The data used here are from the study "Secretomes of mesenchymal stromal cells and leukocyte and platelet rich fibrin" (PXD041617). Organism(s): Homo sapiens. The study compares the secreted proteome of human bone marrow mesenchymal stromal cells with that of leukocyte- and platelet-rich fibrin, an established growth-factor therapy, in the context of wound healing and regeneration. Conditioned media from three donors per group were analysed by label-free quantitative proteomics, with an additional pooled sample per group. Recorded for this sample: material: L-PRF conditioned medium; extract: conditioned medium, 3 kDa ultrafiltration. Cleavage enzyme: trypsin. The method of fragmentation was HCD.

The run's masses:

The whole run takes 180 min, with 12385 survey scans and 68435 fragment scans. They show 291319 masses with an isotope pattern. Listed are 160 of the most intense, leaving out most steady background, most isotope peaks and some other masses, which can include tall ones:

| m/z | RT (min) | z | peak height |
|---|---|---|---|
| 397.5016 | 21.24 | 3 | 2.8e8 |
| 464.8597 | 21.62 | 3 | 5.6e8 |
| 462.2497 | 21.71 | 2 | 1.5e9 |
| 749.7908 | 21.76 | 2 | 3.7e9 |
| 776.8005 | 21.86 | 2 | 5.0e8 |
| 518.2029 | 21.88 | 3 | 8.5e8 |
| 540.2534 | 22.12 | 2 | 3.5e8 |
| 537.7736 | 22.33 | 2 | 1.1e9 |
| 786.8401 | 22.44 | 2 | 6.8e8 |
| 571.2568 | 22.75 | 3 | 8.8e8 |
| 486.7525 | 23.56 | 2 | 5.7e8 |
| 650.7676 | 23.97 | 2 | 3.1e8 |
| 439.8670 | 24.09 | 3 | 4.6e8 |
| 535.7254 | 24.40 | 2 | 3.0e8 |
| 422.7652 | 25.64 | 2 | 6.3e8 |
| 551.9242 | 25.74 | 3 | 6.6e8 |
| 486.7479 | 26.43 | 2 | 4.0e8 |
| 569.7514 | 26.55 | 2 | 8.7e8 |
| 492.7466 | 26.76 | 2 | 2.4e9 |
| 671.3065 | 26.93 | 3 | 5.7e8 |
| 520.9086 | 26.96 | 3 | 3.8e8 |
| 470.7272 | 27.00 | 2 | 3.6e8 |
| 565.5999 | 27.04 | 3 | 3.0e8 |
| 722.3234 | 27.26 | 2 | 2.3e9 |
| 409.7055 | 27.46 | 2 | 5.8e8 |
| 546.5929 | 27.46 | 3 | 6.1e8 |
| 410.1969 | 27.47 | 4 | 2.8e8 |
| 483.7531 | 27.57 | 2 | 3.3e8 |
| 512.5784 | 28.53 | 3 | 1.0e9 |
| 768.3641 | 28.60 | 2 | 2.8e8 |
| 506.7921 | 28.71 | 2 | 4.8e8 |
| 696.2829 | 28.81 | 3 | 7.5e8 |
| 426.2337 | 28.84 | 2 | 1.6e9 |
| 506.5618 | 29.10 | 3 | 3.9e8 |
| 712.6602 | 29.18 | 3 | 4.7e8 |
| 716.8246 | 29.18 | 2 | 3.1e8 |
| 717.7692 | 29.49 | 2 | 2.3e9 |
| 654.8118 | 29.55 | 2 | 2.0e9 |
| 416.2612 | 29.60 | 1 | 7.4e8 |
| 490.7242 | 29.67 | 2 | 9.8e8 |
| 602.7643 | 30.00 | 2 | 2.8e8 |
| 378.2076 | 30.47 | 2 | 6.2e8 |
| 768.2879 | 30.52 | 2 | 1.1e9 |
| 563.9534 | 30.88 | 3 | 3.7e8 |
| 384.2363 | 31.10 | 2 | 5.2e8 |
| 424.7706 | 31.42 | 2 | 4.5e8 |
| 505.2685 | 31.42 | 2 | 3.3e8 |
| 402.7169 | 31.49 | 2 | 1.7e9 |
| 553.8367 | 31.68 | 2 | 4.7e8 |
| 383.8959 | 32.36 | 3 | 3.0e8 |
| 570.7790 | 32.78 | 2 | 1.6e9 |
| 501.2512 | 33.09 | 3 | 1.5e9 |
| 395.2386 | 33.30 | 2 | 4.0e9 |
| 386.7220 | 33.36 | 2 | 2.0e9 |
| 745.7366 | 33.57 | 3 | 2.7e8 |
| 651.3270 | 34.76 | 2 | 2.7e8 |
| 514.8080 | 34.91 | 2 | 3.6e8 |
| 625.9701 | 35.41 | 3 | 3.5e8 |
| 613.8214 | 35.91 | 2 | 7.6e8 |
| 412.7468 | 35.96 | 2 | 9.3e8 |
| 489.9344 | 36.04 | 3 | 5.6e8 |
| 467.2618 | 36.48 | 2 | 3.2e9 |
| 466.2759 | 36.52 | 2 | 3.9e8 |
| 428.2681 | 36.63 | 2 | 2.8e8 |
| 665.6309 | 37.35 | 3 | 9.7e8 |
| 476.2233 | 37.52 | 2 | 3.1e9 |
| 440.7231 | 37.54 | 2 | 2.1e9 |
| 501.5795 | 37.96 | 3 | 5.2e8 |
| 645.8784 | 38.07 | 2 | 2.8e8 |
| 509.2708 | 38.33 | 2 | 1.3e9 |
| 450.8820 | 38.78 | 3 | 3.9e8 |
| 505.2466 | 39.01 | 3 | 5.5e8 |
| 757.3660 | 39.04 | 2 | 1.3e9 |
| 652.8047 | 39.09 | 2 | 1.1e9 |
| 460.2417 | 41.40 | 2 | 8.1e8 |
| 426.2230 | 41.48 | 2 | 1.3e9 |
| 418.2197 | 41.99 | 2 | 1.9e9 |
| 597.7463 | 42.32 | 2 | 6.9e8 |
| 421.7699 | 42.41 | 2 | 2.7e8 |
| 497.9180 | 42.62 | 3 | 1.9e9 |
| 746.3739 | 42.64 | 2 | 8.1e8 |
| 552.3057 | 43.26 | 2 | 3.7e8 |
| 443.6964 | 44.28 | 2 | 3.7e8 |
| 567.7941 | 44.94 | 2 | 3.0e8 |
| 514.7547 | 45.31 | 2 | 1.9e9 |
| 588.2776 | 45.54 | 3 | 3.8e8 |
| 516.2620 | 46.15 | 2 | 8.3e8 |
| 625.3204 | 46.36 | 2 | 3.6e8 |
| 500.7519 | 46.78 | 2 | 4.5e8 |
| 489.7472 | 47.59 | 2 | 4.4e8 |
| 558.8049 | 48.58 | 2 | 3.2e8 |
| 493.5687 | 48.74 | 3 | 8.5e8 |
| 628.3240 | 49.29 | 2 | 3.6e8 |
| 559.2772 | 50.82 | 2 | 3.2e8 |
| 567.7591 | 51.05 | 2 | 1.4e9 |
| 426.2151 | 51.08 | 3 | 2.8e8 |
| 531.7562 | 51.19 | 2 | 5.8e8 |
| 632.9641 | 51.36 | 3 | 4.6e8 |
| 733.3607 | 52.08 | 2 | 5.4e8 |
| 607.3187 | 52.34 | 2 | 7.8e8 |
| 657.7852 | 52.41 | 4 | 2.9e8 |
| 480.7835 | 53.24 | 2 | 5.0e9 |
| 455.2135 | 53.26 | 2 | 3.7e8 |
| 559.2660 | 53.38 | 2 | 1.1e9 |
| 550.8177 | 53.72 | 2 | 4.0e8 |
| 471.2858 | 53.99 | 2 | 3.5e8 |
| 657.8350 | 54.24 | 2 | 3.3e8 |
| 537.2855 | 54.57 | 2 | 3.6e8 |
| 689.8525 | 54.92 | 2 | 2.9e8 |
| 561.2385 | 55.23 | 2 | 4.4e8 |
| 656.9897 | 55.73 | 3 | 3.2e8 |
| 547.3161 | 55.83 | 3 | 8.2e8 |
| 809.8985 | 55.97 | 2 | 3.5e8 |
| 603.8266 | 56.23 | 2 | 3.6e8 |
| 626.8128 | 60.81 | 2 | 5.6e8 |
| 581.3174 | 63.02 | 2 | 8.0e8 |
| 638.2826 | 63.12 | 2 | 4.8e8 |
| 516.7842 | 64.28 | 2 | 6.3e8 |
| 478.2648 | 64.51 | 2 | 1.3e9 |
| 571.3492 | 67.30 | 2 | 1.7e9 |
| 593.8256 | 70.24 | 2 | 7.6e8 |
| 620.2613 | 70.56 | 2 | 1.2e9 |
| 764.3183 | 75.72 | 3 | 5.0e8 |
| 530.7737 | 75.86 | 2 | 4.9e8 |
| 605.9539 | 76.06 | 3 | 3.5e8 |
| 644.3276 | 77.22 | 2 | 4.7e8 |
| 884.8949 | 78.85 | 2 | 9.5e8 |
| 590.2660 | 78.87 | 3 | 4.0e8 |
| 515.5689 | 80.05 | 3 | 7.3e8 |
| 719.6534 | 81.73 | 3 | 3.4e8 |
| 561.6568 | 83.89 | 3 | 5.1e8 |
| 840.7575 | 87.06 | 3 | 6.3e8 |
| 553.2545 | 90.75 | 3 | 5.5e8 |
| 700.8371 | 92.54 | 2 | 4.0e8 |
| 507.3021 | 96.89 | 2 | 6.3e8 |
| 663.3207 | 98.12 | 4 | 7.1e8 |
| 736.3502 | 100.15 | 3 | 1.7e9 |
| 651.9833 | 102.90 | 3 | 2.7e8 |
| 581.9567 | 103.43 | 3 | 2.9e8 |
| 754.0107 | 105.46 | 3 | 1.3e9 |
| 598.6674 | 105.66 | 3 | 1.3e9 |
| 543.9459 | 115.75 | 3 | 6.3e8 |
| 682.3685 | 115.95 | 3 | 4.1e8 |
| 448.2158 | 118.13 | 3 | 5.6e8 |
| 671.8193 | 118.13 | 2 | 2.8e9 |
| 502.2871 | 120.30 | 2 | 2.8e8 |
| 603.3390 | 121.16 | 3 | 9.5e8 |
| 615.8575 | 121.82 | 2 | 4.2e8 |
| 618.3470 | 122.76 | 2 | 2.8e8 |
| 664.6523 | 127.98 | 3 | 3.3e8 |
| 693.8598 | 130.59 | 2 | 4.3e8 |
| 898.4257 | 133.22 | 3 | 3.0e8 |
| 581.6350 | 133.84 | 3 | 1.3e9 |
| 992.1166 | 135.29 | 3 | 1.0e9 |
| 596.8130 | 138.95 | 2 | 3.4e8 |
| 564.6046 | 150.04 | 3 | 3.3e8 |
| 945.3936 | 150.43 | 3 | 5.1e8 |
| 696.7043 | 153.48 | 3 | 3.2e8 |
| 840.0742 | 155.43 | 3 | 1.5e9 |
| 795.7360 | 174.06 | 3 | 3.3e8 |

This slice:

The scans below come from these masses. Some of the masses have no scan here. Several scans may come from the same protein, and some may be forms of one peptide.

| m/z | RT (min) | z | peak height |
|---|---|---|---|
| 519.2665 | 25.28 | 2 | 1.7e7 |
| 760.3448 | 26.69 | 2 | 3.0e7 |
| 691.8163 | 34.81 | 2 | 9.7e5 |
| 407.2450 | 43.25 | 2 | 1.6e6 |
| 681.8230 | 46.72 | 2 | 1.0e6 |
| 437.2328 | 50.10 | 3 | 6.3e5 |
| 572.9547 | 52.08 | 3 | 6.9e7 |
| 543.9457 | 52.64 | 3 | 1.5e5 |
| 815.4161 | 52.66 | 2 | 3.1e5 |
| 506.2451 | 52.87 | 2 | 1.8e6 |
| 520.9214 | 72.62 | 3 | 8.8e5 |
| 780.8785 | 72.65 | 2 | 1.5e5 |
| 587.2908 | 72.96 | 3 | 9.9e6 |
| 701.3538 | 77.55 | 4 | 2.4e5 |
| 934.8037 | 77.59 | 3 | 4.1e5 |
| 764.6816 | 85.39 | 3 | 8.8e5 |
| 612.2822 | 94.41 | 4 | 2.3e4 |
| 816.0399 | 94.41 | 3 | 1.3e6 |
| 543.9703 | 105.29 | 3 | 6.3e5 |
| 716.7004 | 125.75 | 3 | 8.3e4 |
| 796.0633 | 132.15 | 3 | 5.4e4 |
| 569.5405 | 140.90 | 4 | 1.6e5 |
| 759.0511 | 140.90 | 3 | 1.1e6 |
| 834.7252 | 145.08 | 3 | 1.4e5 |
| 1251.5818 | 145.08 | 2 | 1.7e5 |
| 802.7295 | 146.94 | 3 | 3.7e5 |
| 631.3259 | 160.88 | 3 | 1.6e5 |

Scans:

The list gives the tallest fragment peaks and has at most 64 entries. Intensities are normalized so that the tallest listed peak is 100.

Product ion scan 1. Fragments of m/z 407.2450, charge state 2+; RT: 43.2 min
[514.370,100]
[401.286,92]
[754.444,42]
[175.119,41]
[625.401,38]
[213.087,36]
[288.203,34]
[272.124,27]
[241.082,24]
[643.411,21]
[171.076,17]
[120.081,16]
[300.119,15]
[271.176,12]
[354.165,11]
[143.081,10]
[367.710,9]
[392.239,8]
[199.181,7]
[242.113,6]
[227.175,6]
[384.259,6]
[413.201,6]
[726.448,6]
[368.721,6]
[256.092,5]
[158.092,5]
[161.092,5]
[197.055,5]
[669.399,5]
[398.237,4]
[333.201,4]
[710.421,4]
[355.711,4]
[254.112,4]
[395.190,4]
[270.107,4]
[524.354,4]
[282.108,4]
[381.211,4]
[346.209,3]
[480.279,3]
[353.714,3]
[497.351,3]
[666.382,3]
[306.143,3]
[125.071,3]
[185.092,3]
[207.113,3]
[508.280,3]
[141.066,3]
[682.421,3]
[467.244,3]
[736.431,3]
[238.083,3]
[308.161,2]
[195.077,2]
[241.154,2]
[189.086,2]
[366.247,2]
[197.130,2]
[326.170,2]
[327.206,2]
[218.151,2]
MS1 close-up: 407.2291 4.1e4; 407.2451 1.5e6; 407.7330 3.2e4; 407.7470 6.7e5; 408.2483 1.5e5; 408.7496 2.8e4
Identified fragments:
175.119 y1
288.203 y2
401.286 y3
213.087 b2
326.170 b3
413.201 b4
158.092 y1-17
271.176 y2-17
384.259 y3-17
195.077 b2-18
308.161 b3-18
395.190 b4-18
508.280 b5-18
185.092 a2
398.237 prec-18^2
Ranking:
#1 [-17.0265]-QTLSILR	70%
#2 something unlisted	30%
From: Echinoderm microtubule-associated protein-like 5 (EML5, Q05BV3), if the peptide is right

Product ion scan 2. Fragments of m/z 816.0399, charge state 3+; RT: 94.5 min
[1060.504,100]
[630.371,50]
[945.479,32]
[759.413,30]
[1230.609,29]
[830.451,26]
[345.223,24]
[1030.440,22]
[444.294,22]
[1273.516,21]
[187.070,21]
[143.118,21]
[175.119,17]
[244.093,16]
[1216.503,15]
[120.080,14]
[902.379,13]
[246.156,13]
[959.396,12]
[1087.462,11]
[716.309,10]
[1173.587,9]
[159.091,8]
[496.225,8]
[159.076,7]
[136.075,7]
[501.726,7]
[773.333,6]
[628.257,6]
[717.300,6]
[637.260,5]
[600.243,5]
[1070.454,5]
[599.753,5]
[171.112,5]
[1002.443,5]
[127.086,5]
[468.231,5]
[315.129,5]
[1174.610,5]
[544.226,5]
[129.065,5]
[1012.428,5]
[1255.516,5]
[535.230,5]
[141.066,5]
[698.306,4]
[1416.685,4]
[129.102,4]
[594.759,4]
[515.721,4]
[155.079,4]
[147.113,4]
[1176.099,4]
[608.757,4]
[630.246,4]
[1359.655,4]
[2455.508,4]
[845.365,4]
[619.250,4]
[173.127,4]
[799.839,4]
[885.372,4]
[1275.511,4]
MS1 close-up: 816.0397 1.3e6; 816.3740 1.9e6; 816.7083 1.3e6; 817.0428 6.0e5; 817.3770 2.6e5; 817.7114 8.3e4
Identified fragments:
175.119 y1
246.156 y2
345.223 y3
444.294 y4
630.371 y5
759.413 y6
830.451 y7
945.479 y8
1060.504 y9
1173.587 y10
1230.609 y11
1359.655 y12
1416.685 y13
155.079 b2
496.225 b5
716.309 b7
773.333 b8
902.379 b9
959.396 b10
1030.440 b11
515.721 b11^2
1087.462 b12
544.226 b12^2
1216.503 b13
608.757 b13^2
1273.516 b14
637.260 b14^2
698.306 b7-18
1012.428 b11-18
535.230 b12-18^2
599.753 b13-18^2
1255.516 b14-18
628.257 b14-18^2
799.839 b17-18^2
127.086 a2
468.231 a5
1002.443 a11
129.065 int GA
143.118 int GI-28
159.076 int GE-28
171.112 int GI
187.070 int GE
244.093 int GEG
315.129 int GEGA
120.080 Imm-F
136.075 Imm-Y
159.091 Imm-W
Ranking:
#1 GPFGHGYGEGAGEGIDDAEWVVAR	99%
From: EH domain-containing protein 3 (EHD3, Q9NZN3)

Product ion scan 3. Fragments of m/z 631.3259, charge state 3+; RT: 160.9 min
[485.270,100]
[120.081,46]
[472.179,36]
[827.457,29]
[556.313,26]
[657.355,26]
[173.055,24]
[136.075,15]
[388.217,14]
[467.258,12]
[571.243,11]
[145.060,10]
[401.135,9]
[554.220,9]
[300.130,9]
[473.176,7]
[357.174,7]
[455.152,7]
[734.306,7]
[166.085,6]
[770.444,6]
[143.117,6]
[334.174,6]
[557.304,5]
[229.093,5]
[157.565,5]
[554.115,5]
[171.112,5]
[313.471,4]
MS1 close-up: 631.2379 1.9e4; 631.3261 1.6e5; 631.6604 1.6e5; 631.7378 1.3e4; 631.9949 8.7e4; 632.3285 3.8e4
Identified fragments:
388.217 y4
485.270 y5
556.313 y6
657.355 y7
770.444 y8
827.457 y9
173.055 b1
401.135 b3
472.179 b4
571.243 b5
734.306 b6
467.258 y5-18
455.152 b4-17
554.220 b5-17
145.060 a1
143.117 int AV-28
171.112 int AV
229.093 int NN
300.130 int NNA
334.174 int AVY
120.081 Imm-F
136.075 Imm-Y
Ranking:
#1 [+43.0058]-ENNAVYAFLGLTAPPGSK	90%
From: Adapter SH3BGRL (SH3BGRL, O75368)

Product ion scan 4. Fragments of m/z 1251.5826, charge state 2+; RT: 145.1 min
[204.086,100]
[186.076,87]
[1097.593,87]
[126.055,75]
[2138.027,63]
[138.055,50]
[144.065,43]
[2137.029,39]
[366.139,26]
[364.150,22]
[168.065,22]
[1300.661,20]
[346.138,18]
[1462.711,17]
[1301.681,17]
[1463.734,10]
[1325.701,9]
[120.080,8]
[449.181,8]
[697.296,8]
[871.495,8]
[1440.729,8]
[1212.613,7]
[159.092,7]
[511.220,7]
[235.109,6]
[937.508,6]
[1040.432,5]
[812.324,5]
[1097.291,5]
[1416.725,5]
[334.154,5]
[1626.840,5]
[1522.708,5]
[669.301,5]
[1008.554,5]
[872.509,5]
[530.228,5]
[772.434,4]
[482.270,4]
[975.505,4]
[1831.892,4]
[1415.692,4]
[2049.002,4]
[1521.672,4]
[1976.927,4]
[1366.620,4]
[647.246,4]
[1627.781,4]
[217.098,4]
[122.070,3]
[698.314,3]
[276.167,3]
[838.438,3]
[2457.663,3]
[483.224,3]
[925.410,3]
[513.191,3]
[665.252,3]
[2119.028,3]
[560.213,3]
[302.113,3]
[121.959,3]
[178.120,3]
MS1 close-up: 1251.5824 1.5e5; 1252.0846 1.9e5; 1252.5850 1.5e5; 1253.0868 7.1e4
Identified fragments:
772.434 y8
871.495 y9
1097.593 y11
1212.613 y12
1325.701 y13
1440.729 y14
235.109 b2
364.150 b3
511.220 b4
697.296 b5
812.324 b6
925.410 b7
1040.432 b8
1521.672 b12
1976.927 b17
217.098 b2-18
346.138 b3-18
483.224 a4
669.301 a5
138.055 HexNAc fragment
144.065 HexNAc fragment
168.065 HexNAc-2H2O
186.076 HexNAc-H2O
204.086 HexNAc
366.139 HexHexNAc
2137.029 Y0
302.113 int WD
334.154 int FW
449.181 int FWD
482.270 int PEVR
120.080 Imm-F
159.092 Imm-W
2138.027 Y0+i
Ranking:
#1 FSEFWDLDPEVRPTSAVAA + O-linked sugar of composition HexNAc1Hex1 (+365.132 Da) (site open)	90%
From: Apolipoprotein C-III (APOC3, P02656)

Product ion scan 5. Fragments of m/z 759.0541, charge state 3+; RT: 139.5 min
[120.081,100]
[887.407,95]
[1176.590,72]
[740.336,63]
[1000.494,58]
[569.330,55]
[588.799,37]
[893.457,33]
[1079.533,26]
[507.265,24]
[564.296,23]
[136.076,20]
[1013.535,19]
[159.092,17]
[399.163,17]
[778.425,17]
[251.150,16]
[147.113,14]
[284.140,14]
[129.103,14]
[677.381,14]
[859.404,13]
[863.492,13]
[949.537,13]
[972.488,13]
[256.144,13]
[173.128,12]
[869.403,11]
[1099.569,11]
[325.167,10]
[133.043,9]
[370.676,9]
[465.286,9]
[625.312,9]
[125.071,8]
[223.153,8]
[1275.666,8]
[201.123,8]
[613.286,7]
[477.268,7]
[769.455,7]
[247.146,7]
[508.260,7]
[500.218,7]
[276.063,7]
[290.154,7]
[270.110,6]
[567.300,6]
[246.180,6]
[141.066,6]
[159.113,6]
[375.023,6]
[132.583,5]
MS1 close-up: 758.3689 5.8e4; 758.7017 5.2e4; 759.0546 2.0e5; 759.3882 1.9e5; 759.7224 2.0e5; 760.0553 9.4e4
Identified fragments:
147.113 y1
477.268 y4
564.296 y5
677.381 y6
778.425 y7
893.457 y8
1079.533 y9
1176.590 y10
588.799 y10^2
1275.666 y11
251.150 b2
465.286 b4
625.312 b5
740.336 b6
370.676 b6^2
887.407 b7
1000.494 b8
1099.569 b9
129.103 y1-18
869.403 b7-18
223.153 a2
173.128 int LS-28
201.123 int LS
256.144 int PW-28
276.063 int C[+57.0215]D
284.140 int PW
399.163 int PWD
120.081 Imm-F
133.043 Imm-C(cam)
159.092 Imm-W
Ranking:
#1 HITLC[+57.0215]DFIVPWDTLSTTQK	99%
From: Metalloproteinase inhibitor 2 (TIMP2, P16035)

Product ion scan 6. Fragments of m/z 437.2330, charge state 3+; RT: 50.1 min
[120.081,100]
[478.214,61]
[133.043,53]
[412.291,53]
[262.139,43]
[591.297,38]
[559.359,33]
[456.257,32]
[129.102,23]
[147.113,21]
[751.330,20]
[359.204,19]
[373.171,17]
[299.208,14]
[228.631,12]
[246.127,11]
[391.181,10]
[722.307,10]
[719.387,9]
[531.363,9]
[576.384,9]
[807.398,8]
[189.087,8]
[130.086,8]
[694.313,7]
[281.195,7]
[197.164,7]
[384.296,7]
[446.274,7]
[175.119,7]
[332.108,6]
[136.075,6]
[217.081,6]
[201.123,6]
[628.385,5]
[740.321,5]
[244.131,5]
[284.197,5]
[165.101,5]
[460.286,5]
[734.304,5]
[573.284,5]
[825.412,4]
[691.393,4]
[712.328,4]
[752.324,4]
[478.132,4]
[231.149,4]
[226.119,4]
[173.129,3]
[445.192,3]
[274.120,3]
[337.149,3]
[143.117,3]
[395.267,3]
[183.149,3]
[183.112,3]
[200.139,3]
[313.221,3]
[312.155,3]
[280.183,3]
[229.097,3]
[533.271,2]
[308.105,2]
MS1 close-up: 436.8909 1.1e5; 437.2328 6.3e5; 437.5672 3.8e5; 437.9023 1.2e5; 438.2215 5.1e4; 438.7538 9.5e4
Identified fragments:
147.113 y1
262.139 y2
391.181 y3
478.214 y4
591.297 y5
751.330 y6
200.139 b2
299.208 b3
412.291 b4
559.359 b5
280.183 b5^2
719.387 b6
129.102 y1-18
130.086 y1-17
244.131 y2-18
373.171 y3-18
573.284 y5-18
734.304 y6-17
183.112 b2-17
281.195 b3-18
395.267 b4-17
384.296 a4
531.363 a5
691.393 a6
173.129 int LS-28
189.087 int SE-28
201.123 int LS
217.081 int SE
246.127 int C[+57.0215]L-28
274.120 int C[+57.0215]L
284.197 int AVL
308.105 int FC[+57.0215]
332.108 int SED
445.192 int LSED
120.081 Imm-F
133.043 Imm-C(cam)
Ranking:
#1 KAVLFC[+57.0215]LSEDK	99%
From: Cofilin-1 (CFL1, P23528)

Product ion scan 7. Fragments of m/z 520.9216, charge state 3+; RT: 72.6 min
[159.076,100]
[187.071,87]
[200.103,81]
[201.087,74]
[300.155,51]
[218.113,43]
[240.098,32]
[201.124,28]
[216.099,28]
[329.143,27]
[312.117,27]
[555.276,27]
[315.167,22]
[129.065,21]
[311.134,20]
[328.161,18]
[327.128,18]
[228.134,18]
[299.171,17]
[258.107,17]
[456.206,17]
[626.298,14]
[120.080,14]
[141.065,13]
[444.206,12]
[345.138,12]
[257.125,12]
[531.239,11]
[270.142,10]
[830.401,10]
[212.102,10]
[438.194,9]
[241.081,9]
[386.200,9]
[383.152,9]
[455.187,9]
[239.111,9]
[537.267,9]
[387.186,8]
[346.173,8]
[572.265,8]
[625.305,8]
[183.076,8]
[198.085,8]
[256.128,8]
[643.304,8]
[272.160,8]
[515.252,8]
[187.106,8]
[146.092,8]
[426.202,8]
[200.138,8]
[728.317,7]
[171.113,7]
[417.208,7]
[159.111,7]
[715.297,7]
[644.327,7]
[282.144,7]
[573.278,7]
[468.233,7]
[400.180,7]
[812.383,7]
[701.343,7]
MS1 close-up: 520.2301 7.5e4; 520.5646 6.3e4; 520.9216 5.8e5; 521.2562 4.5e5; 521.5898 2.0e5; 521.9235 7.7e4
Identified fragments:
218.113 y2
346.173 y3
417.208 y4
644.327 y6
187.071 b2
300.155 b3
387.186 b4
573.278 b6
701.343 b7
200.103 y2-18
201.087 y2-17
328.161 y3-18
329.143 y3-17
400.180 y4-17
282.144 b3-18
456.206 b5-18
555.276 b6-18
812.383 b8-18
159.076 a2
272.160 a3
159.111 int SV-28
171.113 int VA
187.106 int SV
198.085 int SQ-18
200.138 int VQ-28
201.124 int LS
216.099 int SQ
228.134 int VQ
240.098 int QE-18
257.125 int QQ
258.107 int QE
299.171 int QVA
315.167 int SVQ
327.128 int QES-18
345.138 int QES
386.200 int SQVA
444.206 int SVQE
Ranking:
#1 DALSSVQESQVAQQA	99%
From: Apolipoprotein C-III (APOC3, P02656)

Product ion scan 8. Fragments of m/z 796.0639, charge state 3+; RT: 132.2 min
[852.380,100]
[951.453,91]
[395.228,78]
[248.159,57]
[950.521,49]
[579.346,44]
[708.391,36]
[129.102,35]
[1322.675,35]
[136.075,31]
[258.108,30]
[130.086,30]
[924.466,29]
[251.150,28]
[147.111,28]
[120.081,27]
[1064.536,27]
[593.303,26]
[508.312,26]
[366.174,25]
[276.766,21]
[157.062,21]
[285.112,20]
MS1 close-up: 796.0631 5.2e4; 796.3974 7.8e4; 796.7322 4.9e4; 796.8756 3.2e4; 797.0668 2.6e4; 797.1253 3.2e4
Identified fragments:
147.111 y1
248.159 y2
395.228 y3
508.312 y4
579.346 y5
708.391 y6
950.521 y8
251.150 b2
366.174 b3
593.303 b5
852.380 b8
951.453 b9
1064.536 b10
129.102 y1-18
130.086 y1-17
258.108 int EQ
120.081 Imm-F
Ranking:
#1 LHDINSDGVLDEQELEALFTK	99%
From: Nucleobindin-1 (NUCB1, Q02818)

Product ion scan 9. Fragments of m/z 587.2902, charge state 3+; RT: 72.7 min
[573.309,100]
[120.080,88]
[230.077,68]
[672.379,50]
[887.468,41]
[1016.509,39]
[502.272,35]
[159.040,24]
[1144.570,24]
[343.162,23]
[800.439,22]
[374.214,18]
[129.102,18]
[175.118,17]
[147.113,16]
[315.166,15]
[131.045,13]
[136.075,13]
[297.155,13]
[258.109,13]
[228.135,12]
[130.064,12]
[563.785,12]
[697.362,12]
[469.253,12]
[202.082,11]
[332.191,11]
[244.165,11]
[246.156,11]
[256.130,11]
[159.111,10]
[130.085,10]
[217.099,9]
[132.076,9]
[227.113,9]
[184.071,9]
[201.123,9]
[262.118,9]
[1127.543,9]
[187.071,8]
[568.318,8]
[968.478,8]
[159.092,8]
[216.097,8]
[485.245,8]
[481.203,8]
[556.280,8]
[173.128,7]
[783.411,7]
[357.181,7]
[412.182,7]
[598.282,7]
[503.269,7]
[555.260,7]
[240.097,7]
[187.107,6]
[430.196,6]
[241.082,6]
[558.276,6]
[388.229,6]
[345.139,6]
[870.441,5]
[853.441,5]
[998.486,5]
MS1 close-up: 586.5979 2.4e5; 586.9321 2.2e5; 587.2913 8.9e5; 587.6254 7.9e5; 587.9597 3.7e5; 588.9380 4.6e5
Identified fragments:
175.118 y1
246.156 y2
374.214 y3
502.272 y4
573.309 y5
672.379 y6
800.439 y7
887.468 y8
1016.509 y9
1144.570 y10
159.040 b1
230.077 b2
343.162 b3
430.196 b4
485.245 y4-17
556.280 y5-17
783.411 y7-17
870.441 y8-17
1127.543 y10-17
563.785 y10-18^2
412.182 b4-18
598.282 b6-18
131.045 a1
202.082 a2
315.166 a3
159.111 int SV-28
173.128 int LS-28
187.107 int SV
201.123 int LS
216.097 int SQ
228.135 int VQ
240.097 int QE-18
258.109 int QE
345.139 int QES
Ranking:
#1 [+43.0058]-DALSSVQESQVAQQAR	90%
From: Apolipoprotein C-III (APOC3, P02656)

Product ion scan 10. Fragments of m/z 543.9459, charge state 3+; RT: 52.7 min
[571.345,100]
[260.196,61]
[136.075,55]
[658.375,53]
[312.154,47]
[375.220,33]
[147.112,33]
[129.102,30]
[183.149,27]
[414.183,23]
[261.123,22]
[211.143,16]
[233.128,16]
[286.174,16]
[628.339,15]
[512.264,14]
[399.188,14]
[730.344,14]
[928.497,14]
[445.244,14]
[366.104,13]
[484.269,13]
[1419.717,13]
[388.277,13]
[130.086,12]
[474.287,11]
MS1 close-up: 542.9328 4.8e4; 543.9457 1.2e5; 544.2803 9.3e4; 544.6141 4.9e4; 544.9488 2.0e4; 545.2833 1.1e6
Identified fragments:
147.112 y1
260.196 y2
375.220 y3
474.287 y4
571.345 y5
286.174 y5^2
658.375 y6
261.123 b2
445.244 b4
730.344 b7
129.102 y1-18
130.086 y1-17
233.128 a2
183.149 int PI-28
211.143 int PI
312.154 int PVD
399.188 int SPVD
136.075 Imm-Y
Ranking:
#1 YPIANGNNQSPVDIK	99%
From: Carbonic anhydrase 1 (CA1, P00915)

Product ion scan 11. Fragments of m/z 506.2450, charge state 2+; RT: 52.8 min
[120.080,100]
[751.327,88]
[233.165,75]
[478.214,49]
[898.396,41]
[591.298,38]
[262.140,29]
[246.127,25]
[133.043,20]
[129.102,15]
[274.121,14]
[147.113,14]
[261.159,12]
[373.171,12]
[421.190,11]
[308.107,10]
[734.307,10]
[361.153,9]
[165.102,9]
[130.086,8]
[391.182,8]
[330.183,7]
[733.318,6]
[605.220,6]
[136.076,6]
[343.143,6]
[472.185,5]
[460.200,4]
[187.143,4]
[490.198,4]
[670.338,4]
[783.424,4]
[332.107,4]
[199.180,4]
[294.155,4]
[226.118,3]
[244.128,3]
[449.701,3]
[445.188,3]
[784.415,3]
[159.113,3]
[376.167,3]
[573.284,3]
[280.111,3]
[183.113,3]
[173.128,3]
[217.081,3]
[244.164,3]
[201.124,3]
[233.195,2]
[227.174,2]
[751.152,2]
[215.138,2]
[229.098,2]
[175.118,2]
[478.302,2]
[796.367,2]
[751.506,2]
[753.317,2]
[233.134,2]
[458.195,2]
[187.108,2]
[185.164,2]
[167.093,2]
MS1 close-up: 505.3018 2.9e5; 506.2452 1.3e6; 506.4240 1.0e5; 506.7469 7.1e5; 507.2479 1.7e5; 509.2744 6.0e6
Relative to scan 6, this peptide measures about 298.20 Da lighter. The peaks in common include scan 6's y1, y2, y3, y4, y5 and y6. Shifted by that mass: scan 6's b5 to 261.159 (b2 here), b6 to 421.190 (b3 here).
Identified fragments:
147.113 y1
262.140 y2
391.182 y3
478.214 y4
591.298 y5
751.327 y6
376.167 y6^2
898.396 y7
449.701 y7^2
261.159 b2
421.190 b3
129.102 y1-18
130.086 y1-17
244.128 y2-18
373.171 y3-18
460.200 y4-18
573.284 y5-18
733.318 y6-18
734.307 y6-17
233.165 a2
173.128 int LS-28
183.113 int LS-18
201.124 int LS
217.081 int SE
246.127 int C[+57.0215]L-28
274.121 int C[+57.0215]L
280.111 int FC[+57.0215]-28
308.107 int FC[+57.0215]
332.107 int SED
343.143 int C[+57.0215]LS-18
361.153 int C[+57.0215]LS
490.198 int C[+57.0215]LSE
120.080 Imm-F
133.043 Imm-C(cam)
Ranking:
#1 LFC[+57.0215]LSEDK	99%
From: Cofilin-1 (CFL1, P23528)

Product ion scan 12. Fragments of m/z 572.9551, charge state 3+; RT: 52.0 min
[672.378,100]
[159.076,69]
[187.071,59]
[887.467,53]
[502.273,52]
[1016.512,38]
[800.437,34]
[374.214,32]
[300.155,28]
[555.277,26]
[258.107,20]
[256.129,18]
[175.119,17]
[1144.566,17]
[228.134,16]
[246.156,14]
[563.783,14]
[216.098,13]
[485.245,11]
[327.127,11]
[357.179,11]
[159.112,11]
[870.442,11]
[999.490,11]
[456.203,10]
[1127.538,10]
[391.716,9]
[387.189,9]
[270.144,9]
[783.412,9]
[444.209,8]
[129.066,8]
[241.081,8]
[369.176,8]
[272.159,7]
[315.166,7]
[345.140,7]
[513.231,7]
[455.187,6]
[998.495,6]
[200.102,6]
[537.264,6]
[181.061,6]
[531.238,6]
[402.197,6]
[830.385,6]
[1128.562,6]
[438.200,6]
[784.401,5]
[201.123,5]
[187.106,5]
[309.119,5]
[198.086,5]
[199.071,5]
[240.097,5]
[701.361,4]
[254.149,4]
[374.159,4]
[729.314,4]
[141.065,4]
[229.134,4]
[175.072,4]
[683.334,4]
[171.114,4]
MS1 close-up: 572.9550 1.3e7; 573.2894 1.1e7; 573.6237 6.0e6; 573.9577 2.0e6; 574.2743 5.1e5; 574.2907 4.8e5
Against scan 9, this peptide measures about 43.01 Da lighter. Shared peaks include scan 9's y1, y2, y3, y4, y6, y7, y8 and y9. Moved by the same mass: scan 9's b2 to 187.071, b3 to 300.155, b4 to 387.189.
Identified fragments:
175.119 y1
246.156 y2
374.214 y3
502.273 y4
672.378 y6
800.437 y7
887.467 y8
1016.512 y9
187.071 b2
300.155 b3
387.189 b4
830.385 b8
485.245 y4-17
783.412 y7-17
870.442 y8-17
998.495 y9-18
999.490 y9-17
563.783 y10-18^2
369.176 b4-18
555.277 b6-18
683.334 b7-18
159.076 a2
272.159 a3
159.112 int SV-28
171.114 int VA
175.072 int SS
187.106 int SV
198.086 int SQ-18
200.102 int AQ
201.123 int LS
216.098 int SQ
228.134 int VQ
240.097 int QE-18
258.107 int QE
315.166 int SVQ
327.127 int QES-18
345.140 int QES
357.179 int VQE
402.197 int SSVQ
444.209 int SVQE
Ranking:
#1 DALSSVQESQVAQQAR	99%
From: Apolipoprotein C-III (APOC3, P02656)

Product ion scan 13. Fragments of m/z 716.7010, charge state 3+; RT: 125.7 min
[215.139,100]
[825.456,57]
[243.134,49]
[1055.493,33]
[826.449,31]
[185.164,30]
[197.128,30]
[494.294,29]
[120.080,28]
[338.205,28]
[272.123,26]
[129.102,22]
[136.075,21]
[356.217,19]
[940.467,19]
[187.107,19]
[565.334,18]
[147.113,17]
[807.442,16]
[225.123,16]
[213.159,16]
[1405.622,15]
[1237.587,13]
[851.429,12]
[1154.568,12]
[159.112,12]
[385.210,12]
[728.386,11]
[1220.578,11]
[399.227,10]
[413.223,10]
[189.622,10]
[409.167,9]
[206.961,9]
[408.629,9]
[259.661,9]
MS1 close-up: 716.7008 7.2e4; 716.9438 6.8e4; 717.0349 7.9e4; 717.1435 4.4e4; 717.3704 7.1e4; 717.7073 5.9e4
Identified fragments: -
Ranking: not identified

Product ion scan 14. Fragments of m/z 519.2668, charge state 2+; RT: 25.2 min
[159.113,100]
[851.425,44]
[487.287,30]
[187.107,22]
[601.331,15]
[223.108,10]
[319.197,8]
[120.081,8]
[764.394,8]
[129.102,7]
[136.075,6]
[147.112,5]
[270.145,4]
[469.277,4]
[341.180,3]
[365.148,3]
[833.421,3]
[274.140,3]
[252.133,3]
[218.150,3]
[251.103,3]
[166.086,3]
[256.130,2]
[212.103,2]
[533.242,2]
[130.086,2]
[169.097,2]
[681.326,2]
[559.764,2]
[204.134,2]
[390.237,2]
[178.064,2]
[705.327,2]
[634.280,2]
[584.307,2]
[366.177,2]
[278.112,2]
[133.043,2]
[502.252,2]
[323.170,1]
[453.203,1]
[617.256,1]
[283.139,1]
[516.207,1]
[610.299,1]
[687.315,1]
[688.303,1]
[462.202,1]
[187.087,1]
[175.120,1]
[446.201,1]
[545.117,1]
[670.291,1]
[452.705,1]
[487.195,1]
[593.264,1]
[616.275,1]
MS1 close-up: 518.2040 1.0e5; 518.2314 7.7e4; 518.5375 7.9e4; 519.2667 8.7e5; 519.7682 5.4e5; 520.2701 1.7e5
Identified fragments:
147.112 y1
218.150 y2
319.197 y3
390.237 y4
487.287 y5
601.331 y6
764.394 y7
851.425 y8
187.107 b2
274.140 b3
129.102 y1-18
130.086 y1-17
469.277 y5-18
584.307 y6-17
833.421 y8-18
169.097 b2-18
256.130 b3-18
159.113 a2
212.103 int NP
223.108 int SY-28
251.103 int SY
252.133 int PAT-18
270.145 int PAT
278.112 int YN
283.139 int NPA
341.180 int PATA
365.148 int SYN
446.201 int YNPA
462.202 int SYNP
136.075 Imm-Y
Ranking:
#1 SVSYNPATAK	99%
From: Carbonic anhydrase 1 (CA1, P00915)

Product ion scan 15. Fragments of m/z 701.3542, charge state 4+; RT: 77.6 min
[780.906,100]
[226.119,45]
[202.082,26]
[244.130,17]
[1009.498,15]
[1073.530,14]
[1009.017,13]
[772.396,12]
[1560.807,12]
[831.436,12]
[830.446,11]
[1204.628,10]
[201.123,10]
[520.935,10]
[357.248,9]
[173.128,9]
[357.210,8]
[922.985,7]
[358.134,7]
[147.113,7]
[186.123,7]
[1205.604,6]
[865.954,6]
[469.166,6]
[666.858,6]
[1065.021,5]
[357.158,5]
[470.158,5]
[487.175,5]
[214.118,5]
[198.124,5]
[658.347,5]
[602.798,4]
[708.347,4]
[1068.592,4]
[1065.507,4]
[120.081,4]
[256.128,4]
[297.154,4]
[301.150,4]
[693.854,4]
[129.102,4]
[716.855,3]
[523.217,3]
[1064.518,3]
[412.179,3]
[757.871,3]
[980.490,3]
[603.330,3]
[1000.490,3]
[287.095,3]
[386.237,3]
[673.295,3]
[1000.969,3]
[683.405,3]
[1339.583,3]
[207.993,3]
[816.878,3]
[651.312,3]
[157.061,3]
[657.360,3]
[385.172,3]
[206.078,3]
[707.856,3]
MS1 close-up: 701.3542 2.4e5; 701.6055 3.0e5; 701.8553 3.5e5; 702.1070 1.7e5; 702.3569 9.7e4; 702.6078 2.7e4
Identified fragments:
147.113 y1
357.248 y3
683.405 y6
666.858 y11^2
1560.807 y13
780.906 y13^2
520.935 y13^3
830.446 y14^2
865.954 y15^2
922.985 y16^2
980.490 y17^2
1009.017 y18^2
1073.530 y19^2
244.130 b2
357.210 b3
657.360 b6
129.102 y1-18
658.347 y11-17^2
772.396 y13-17^2
1000.490 y18-17^2
1064.518 y19-18^2
1065.021 y19-17^2
226.119 b2-18
173.128 int LS-28
186.123 int NV-28
201.123 int LS
202.082 int SN
214.118 int NV
301.150 int SNV
357.158 int PMQ
358.134 int GDNA
Ranking:
#1 [+43.0058]-SLLSNVEGDNAVPMQHNNRPTQPLK	85%
#2 something unlisted	15%
From: Carbonic anhydrase 1 (CA1, P00915)

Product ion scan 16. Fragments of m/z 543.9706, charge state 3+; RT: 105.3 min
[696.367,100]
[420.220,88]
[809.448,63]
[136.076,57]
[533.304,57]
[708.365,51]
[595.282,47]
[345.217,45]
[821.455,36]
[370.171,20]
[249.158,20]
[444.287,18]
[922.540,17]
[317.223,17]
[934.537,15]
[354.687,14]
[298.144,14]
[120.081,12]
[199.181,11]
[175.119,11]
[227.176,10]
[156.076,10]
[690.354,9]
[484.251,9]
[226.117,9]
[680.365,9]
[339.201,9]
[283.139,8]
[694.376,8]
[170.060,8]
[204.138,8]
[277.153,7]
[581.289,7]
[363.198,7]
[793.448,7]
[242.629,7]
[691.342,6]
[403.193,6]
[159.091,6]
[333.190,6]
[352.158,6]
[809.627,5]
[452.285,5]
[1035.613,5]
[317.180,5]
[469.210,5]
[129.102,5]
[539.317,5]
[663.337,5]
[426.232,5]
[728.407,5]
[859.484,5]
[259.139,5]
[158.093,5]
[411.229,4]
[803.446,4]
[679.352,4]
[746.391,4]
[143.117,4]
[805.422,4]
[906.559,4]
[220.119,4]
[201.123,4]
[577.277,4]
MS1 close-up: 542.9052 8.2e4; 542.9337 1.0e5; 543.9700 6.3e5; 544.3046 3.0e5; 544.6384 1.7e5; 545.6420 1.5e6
Identified fragments: -
Ranking: no reliable match

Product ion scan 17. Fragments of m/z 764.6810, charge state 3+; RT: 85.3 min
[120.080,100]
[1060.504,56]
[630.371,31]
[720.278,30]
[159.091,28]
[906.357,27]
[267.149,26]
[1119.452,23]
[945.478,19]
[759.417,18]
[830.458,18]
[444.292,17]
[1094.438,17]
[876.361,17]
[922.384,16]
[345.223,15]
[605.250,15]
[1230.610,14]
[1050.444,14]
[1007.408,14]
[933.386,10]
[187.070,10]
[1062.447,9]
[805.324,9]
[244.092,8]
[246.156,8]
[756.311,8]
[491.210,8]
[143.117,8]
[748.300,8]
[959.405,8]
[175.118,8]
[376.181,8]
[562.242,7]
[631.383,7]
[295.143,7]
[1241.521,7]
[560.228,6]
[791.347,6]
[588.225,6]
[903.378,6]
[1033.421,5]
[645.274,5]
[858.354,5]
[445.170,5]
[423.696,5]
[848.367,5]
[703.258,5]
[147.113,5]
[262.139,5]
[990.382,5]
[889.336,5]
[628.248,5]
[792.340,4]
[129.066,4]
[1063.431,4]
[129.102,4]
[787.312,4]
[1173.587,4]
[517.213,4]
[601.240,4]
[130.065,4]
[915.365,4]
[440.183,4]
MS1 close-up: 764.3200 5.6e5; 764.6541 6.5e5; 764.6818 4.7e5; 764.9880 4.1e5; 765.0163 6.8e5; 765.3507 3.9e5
Relative to scan 2, this peptide measures about 154.08 Da lighter. Shared peaks include that scan's y4, y5, y6, y7, y8, y9, y10 and y11. Shifted by that mass: that scan's b7 to 562.242 (b5 here), b9 to 748.300 (b7 here), b10 to 805.324 (b8 here), b11 to 876.361 (b9 here), b12 to 933.386 (b10 here).
Identified fragments:
175.118 y1
246.156 y2
345.223 y3
444.292 y4
630.371 y5
759.417 y6
830.458 y7
945.478 y8
1060.504 y9
1173.587 y10
1230.610 y11
562.242 b5
748.300 b7
805.324 b8
876.361 b9
933.386 b10
1119.452 b12
560.228 b12^2
787.312 b8-18
858.354 b9-18
915.365 b10-18
1050.444 b21-18^2
848.367 a9
129.066 int GA
187.070 int GE
244.092 int GEG
120.080 Imm-F
159.091 Imm-W
Ranking:
#1 FGHGYGEGAGEGIDDAEWVVAR	99%
From: EH domain-containing protein 3 (EHD3, Q9NZN3)

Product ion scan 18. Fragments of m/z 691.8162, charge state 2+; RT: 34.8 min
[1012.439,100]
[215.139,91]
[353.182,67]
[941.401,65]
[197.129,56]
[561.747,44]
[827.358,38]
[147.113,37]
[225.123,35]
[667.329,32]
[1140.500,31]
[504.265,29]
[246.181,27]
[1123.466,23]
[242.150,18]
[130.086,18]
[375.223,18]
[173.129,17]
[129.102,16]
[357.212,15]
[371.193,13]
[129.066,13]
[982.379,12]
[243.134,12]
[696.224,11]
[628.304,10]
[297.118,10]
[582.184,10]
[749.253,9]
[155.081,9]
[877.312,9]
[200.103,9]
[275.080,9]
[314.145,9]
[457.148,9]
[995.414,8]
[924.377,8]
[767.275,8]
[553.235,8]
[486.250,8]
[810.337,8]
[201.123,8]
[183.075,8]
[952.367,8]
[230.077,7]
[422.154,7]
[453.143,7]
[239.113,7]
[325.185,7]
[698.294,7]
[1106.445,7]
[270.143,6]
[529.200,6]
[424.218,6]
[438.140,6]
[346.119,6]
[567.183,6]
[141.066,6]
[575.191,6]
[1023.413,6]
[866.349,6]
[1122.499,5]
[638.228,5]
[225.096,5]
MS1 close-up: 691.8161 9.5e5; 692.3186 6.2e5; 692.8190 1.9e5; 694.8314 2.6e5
Identified fragments:
147.113 y1
246.181 y2
375.223 y3
504.265 y4
667.329 y5
827.358 y6
941.401 y7
1012.439 y8
1140.500 y9
243.134 b2
371.193 b3
129.102 y1-18
130.086 y1-17
357.212 y3-18
486.250 y4-18
810.337 y6-17
924.377 y7-17
995.414 y8-17
1123.466 y9-17
561.747 y9-18^2
225.123 b2-18
353.182 b3-18
424.218 b4-18
698.294 b6-18
215.139 a2
200.103 int QA
242.150 int LQ
275.080 int NC[+57.0215]
314.145 int QAN
346.119 int ANC[+57.0215]
422.154 int YEE
438.140 int NC[+57.0215]Y
453.143 int C[+57.0215]YE
567.183 int NC[+57.0215]YE
582.184 int C[+57.0215]YEE
Ranking:
#1 ELQANC[+57.0215]YEEVK	99%
From: Cofilin-1 (CFL1, P23528)

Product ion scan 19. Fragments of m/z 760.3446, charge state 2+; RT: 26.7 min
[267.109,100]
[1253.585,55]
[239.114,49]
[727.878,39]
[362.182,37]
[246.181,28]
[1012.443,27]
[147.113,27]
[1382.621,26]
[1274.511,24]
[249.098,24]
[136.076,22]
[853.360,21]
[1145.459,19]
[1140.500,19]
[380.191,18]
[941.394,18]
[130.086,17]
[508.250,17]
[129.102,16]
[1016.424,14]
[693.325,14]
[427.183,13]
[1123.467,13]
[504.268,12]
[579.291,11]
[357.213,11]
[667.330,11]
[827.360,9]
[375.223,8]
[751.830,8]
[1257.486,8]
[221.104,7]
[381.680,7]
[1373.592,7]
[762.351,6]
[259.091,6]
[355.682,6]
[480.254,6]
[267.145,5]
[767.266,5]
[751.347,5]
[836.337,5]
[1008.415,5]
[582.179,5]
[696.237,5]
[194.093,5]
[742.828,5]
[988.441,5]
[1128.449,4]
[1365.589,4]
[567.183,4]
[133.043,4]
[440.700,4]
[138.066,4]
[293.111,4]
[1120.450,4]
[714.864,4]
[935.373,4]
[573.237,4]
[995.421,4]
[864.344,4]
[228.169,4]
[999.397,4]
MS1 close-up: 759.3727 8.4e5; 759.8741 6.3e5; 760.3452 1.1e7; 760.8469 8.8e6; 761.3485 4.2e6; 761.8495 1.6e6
Relative to scan 18, the neutral mass is about 137.06 Da heavier. Recurring here: scan 18's y2, y3, y4, y5, y6, y7, y8 and y9. Moved by the same mass: that scan's b2 to 380.191 (b3 here), b3 to 508.250 (b4 here).
Identified fragments:
147.113 y1
246.181 y2
375.223 y3
504.268 y4
667.330 y5
827.360 y6
941.394 y7
1012.443 y8
1140.500 y9
1253.585 y10
1382.621 y11
267.109 b2
380.191 b3
508.250 b4
579.291 b5
693.325 b6
853.360 b7
427.183 b7^2
1016.424 b8
1145.459 b9
573.237 b9^2
1274.511 b10
1373.592 b11
129.102 y1-18
130.086 y1-17
228.169 y2-18
357.213 y3-18
995.421 y8-17
1123.467 y9-17
1365.589 y11-17
249.098 b2-18
362.182 b3-18
836.337 b7-17
999.397 b8-17
1128.449 b9-17
1257.486 b10-17
239.114 a2
480.254 a4
751.347 prec-18^2
751.830 prec-17^2
259.091 int EE
293.111 int YE
567.183 int NC[+57.0215]YE
133.043 Imm-C(cam)
136.076 Imm-Y
Ranking:
#1 HELQANC[+57.0215]YEEVK	99%
From: Cofilin-1 (CFL1, P23528)

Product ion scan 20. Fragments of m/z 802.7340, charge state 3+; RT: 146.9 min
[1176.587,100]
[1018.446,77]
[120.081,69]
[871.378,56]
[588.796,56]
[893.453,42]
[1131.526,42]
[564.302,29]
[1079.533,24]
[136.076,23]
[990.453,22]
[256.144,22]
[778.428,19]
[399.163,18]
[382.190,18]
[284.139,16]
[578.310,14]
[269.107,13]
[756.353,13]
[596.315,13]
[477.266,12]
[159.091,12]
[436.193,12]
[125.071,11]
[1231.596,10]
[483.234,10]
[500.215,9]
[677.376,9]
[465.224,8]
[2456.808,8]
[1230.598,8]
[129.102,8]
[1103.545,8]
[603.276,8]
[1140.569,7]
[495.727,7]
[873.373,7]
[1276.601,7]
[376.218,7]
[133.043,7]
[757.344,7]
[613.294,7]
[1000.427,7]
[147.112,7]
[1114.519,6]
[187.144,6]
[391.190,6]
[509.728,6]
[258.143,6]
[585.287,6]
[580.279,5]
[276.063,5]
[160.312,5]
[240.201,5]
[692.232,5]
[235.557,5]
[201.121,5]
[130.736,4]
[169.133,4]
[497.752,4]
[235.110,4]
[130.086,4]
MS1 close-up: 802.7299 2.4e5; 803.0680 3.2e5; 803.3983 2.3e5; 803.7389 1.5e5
Relative to scan 5, this peptide measures about 131.04 Da heavier. Shared peaks include scan 5's y4, y5, y6, y7, y8, y9, y10 and y10^2. Shifted by that mass, divided by the ion's charge: scan 5's b2 to 382.190 (b3 here), b4 to 596.315 (b5 here), b5 to 756.353 (b6 here), b6 to 871.378 (b7 here), b6^2 to 436.193 (b7^2 here).
Identified fragments:
147.112 y1
376.218 y3
477.266 y4
564.302 y5
677.376 y6
778.428 y7
893.453 y8
1079.533 y9
1176.587 y10
588.796 y10^2
269.107 b2
382.190 b3
483.234 b4
596.315 b5
756.353 b6
871.378 b7
436.193 b7^2
1018.446 b8
509.728 b8^2
1131.526 b9
1230.598 b10
129.102 y1-18
130.086 y1-17
258.143 y2-17
580.279 y10-17^2
465.224 b4-18
578.310 b5-18
1000.427 b8-18
990.453 a8
201.121 int LS
256.144 int PW-28
276.063 int C[+57.0215]D
284.139 int PW
399.163 int PWD
500.215 int PWDT
613.294 int PWDTL
120.081 Imm-F
133.043 Imm-C(cam)
159.091 Imm-W
1231.596 b10+i
Ranking:
#1 MHITLC[+57.0215]DFIVPWDTLSTTQK	99%
From: Metalloproteinase inhibitor 2 (TIMP2, P16035)

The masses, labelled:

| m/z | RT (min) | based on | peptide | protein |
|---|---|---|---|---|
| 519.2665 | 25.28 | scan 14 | SVSYNPATAK | CA1 |
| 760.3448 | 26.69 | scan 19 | HELQANC[+57.0215]YEEVK | CFL1 |
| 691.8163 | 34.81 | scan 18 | ELQANC[+57.0215]YEEVK | CFL1 |
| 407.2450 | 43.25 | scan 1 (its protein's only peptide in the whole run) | [-17.0265]-QTLSILR (uncertain) | EML5, if the peptide is right (rests on one peptide) |
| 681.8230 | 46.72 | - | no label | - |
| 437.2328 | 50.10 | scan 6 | KAVLFC[+57.0215]LSEDK | CFL1 |
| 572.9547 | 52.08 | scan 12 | DALSSVQESQVAQQAR | APOC3 |
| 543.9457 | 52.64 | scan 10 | YPIANGNNQSPVDIK | CA1 |
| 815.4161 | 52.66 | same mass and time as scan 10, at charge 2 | YPIANGNNQSPVDIK | CA1 |
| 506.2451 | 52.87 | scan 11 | LFC[+57.0215]LSEDK | CFL1 |
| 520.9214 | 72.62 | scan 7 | DALSSVQESQVAQQA | APOC3 |
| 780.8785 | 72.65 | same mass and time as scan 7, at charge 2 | DALSSVQESQVAQQA | APOC3 |
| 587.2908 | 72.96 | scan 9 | [+43.0058]-DALSSVQESQVAQQAR | APOC3 |
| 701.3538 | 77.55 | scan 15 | [+43.0058]-SLLSNVEGDNAVPMQHNNRPTQPLK | CA1 |
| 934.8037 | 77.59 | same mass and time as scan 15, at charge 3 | [+43.0058]-SLLSNVEGDNAVPMQHNNRPTQPLK | CA1 |
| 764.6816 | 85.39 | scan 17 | FGHGYGEGAGEGIDDAEWVVAR | EHD3 |
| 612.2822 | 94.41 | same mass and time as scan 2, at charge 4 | GPFGHGYGEGAGEGIDDAEWVVAR | EHD3 |
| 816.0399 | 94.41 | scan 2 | GPFGHGYGEGAGEGIDDAEWVVAR | EHD3 |
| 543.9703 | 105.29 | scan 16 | no label | - |
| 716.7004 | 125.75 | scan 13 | no label | - |
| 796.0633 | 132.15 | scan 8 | LHDINSDGVLDEQELEALFTK | NUCB1 |
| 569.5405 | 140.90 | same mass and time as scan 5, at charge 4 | HITLC[+57.0215]DFIVPWDTLSTTQK | TIMP2 |
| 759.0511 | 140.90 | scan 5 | HITLC[+57.0215]DFIVPWDTLSTTQK | TIMP2 |
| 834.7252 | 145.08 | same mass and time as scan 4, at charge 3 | FSEFWDLDPEVRPTSAVAA, carrying O-linked sugar of composition HexNAc1Hex1 (+365.132 Da) at an undetermined site | APOC3 |
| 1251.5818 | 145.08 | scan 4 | FSEFWDLDPEVRPTSAVAA and O-linked sugar of composition HexNAc1Hex1 (+365.132 Da), position not fixed by the fragments | APOC3 |
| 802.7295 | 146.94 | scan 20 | MHITLC[+57.0215]DFIVPWDTLSTTQK | TIMP2 |
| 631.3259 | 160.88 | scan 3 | [+43.0058]-ENNAVYAFLGLTAPPGSK | SH3BGRL |

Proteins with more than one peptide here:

- Scans 2 and 17: 2 peptides of EH domain-containing protein 3 (EHD3, Q9NZN3). These scans cover residues 420-443 of its 535 residues.
- Scans 4, 7, 9 and 12: 3 peptides of Apolipoprotein C-III (APOC3, P02656). These scans cover residues 45-60 and 81-99 of its 99 residues.
- Scans 5 and 20: 2 peptides of Metalloproteinase inhibitor 2 (TIMP2, P16035). These scans cover residues 122-141 of its 220 residues.
- Scans 6, 11, 18 and 19: 4 peptides of Cofilin-1 (CFL1, P23528). These scans cover residues 34-44 and 133-144 of its 166 residues.
- Scans 10, 14 and 15: 3 peptides of Carbonic anhydrase 1 (CA1, P00915). These scans cover residues 21-35, 49-58 and 229-253 of its 261 residues.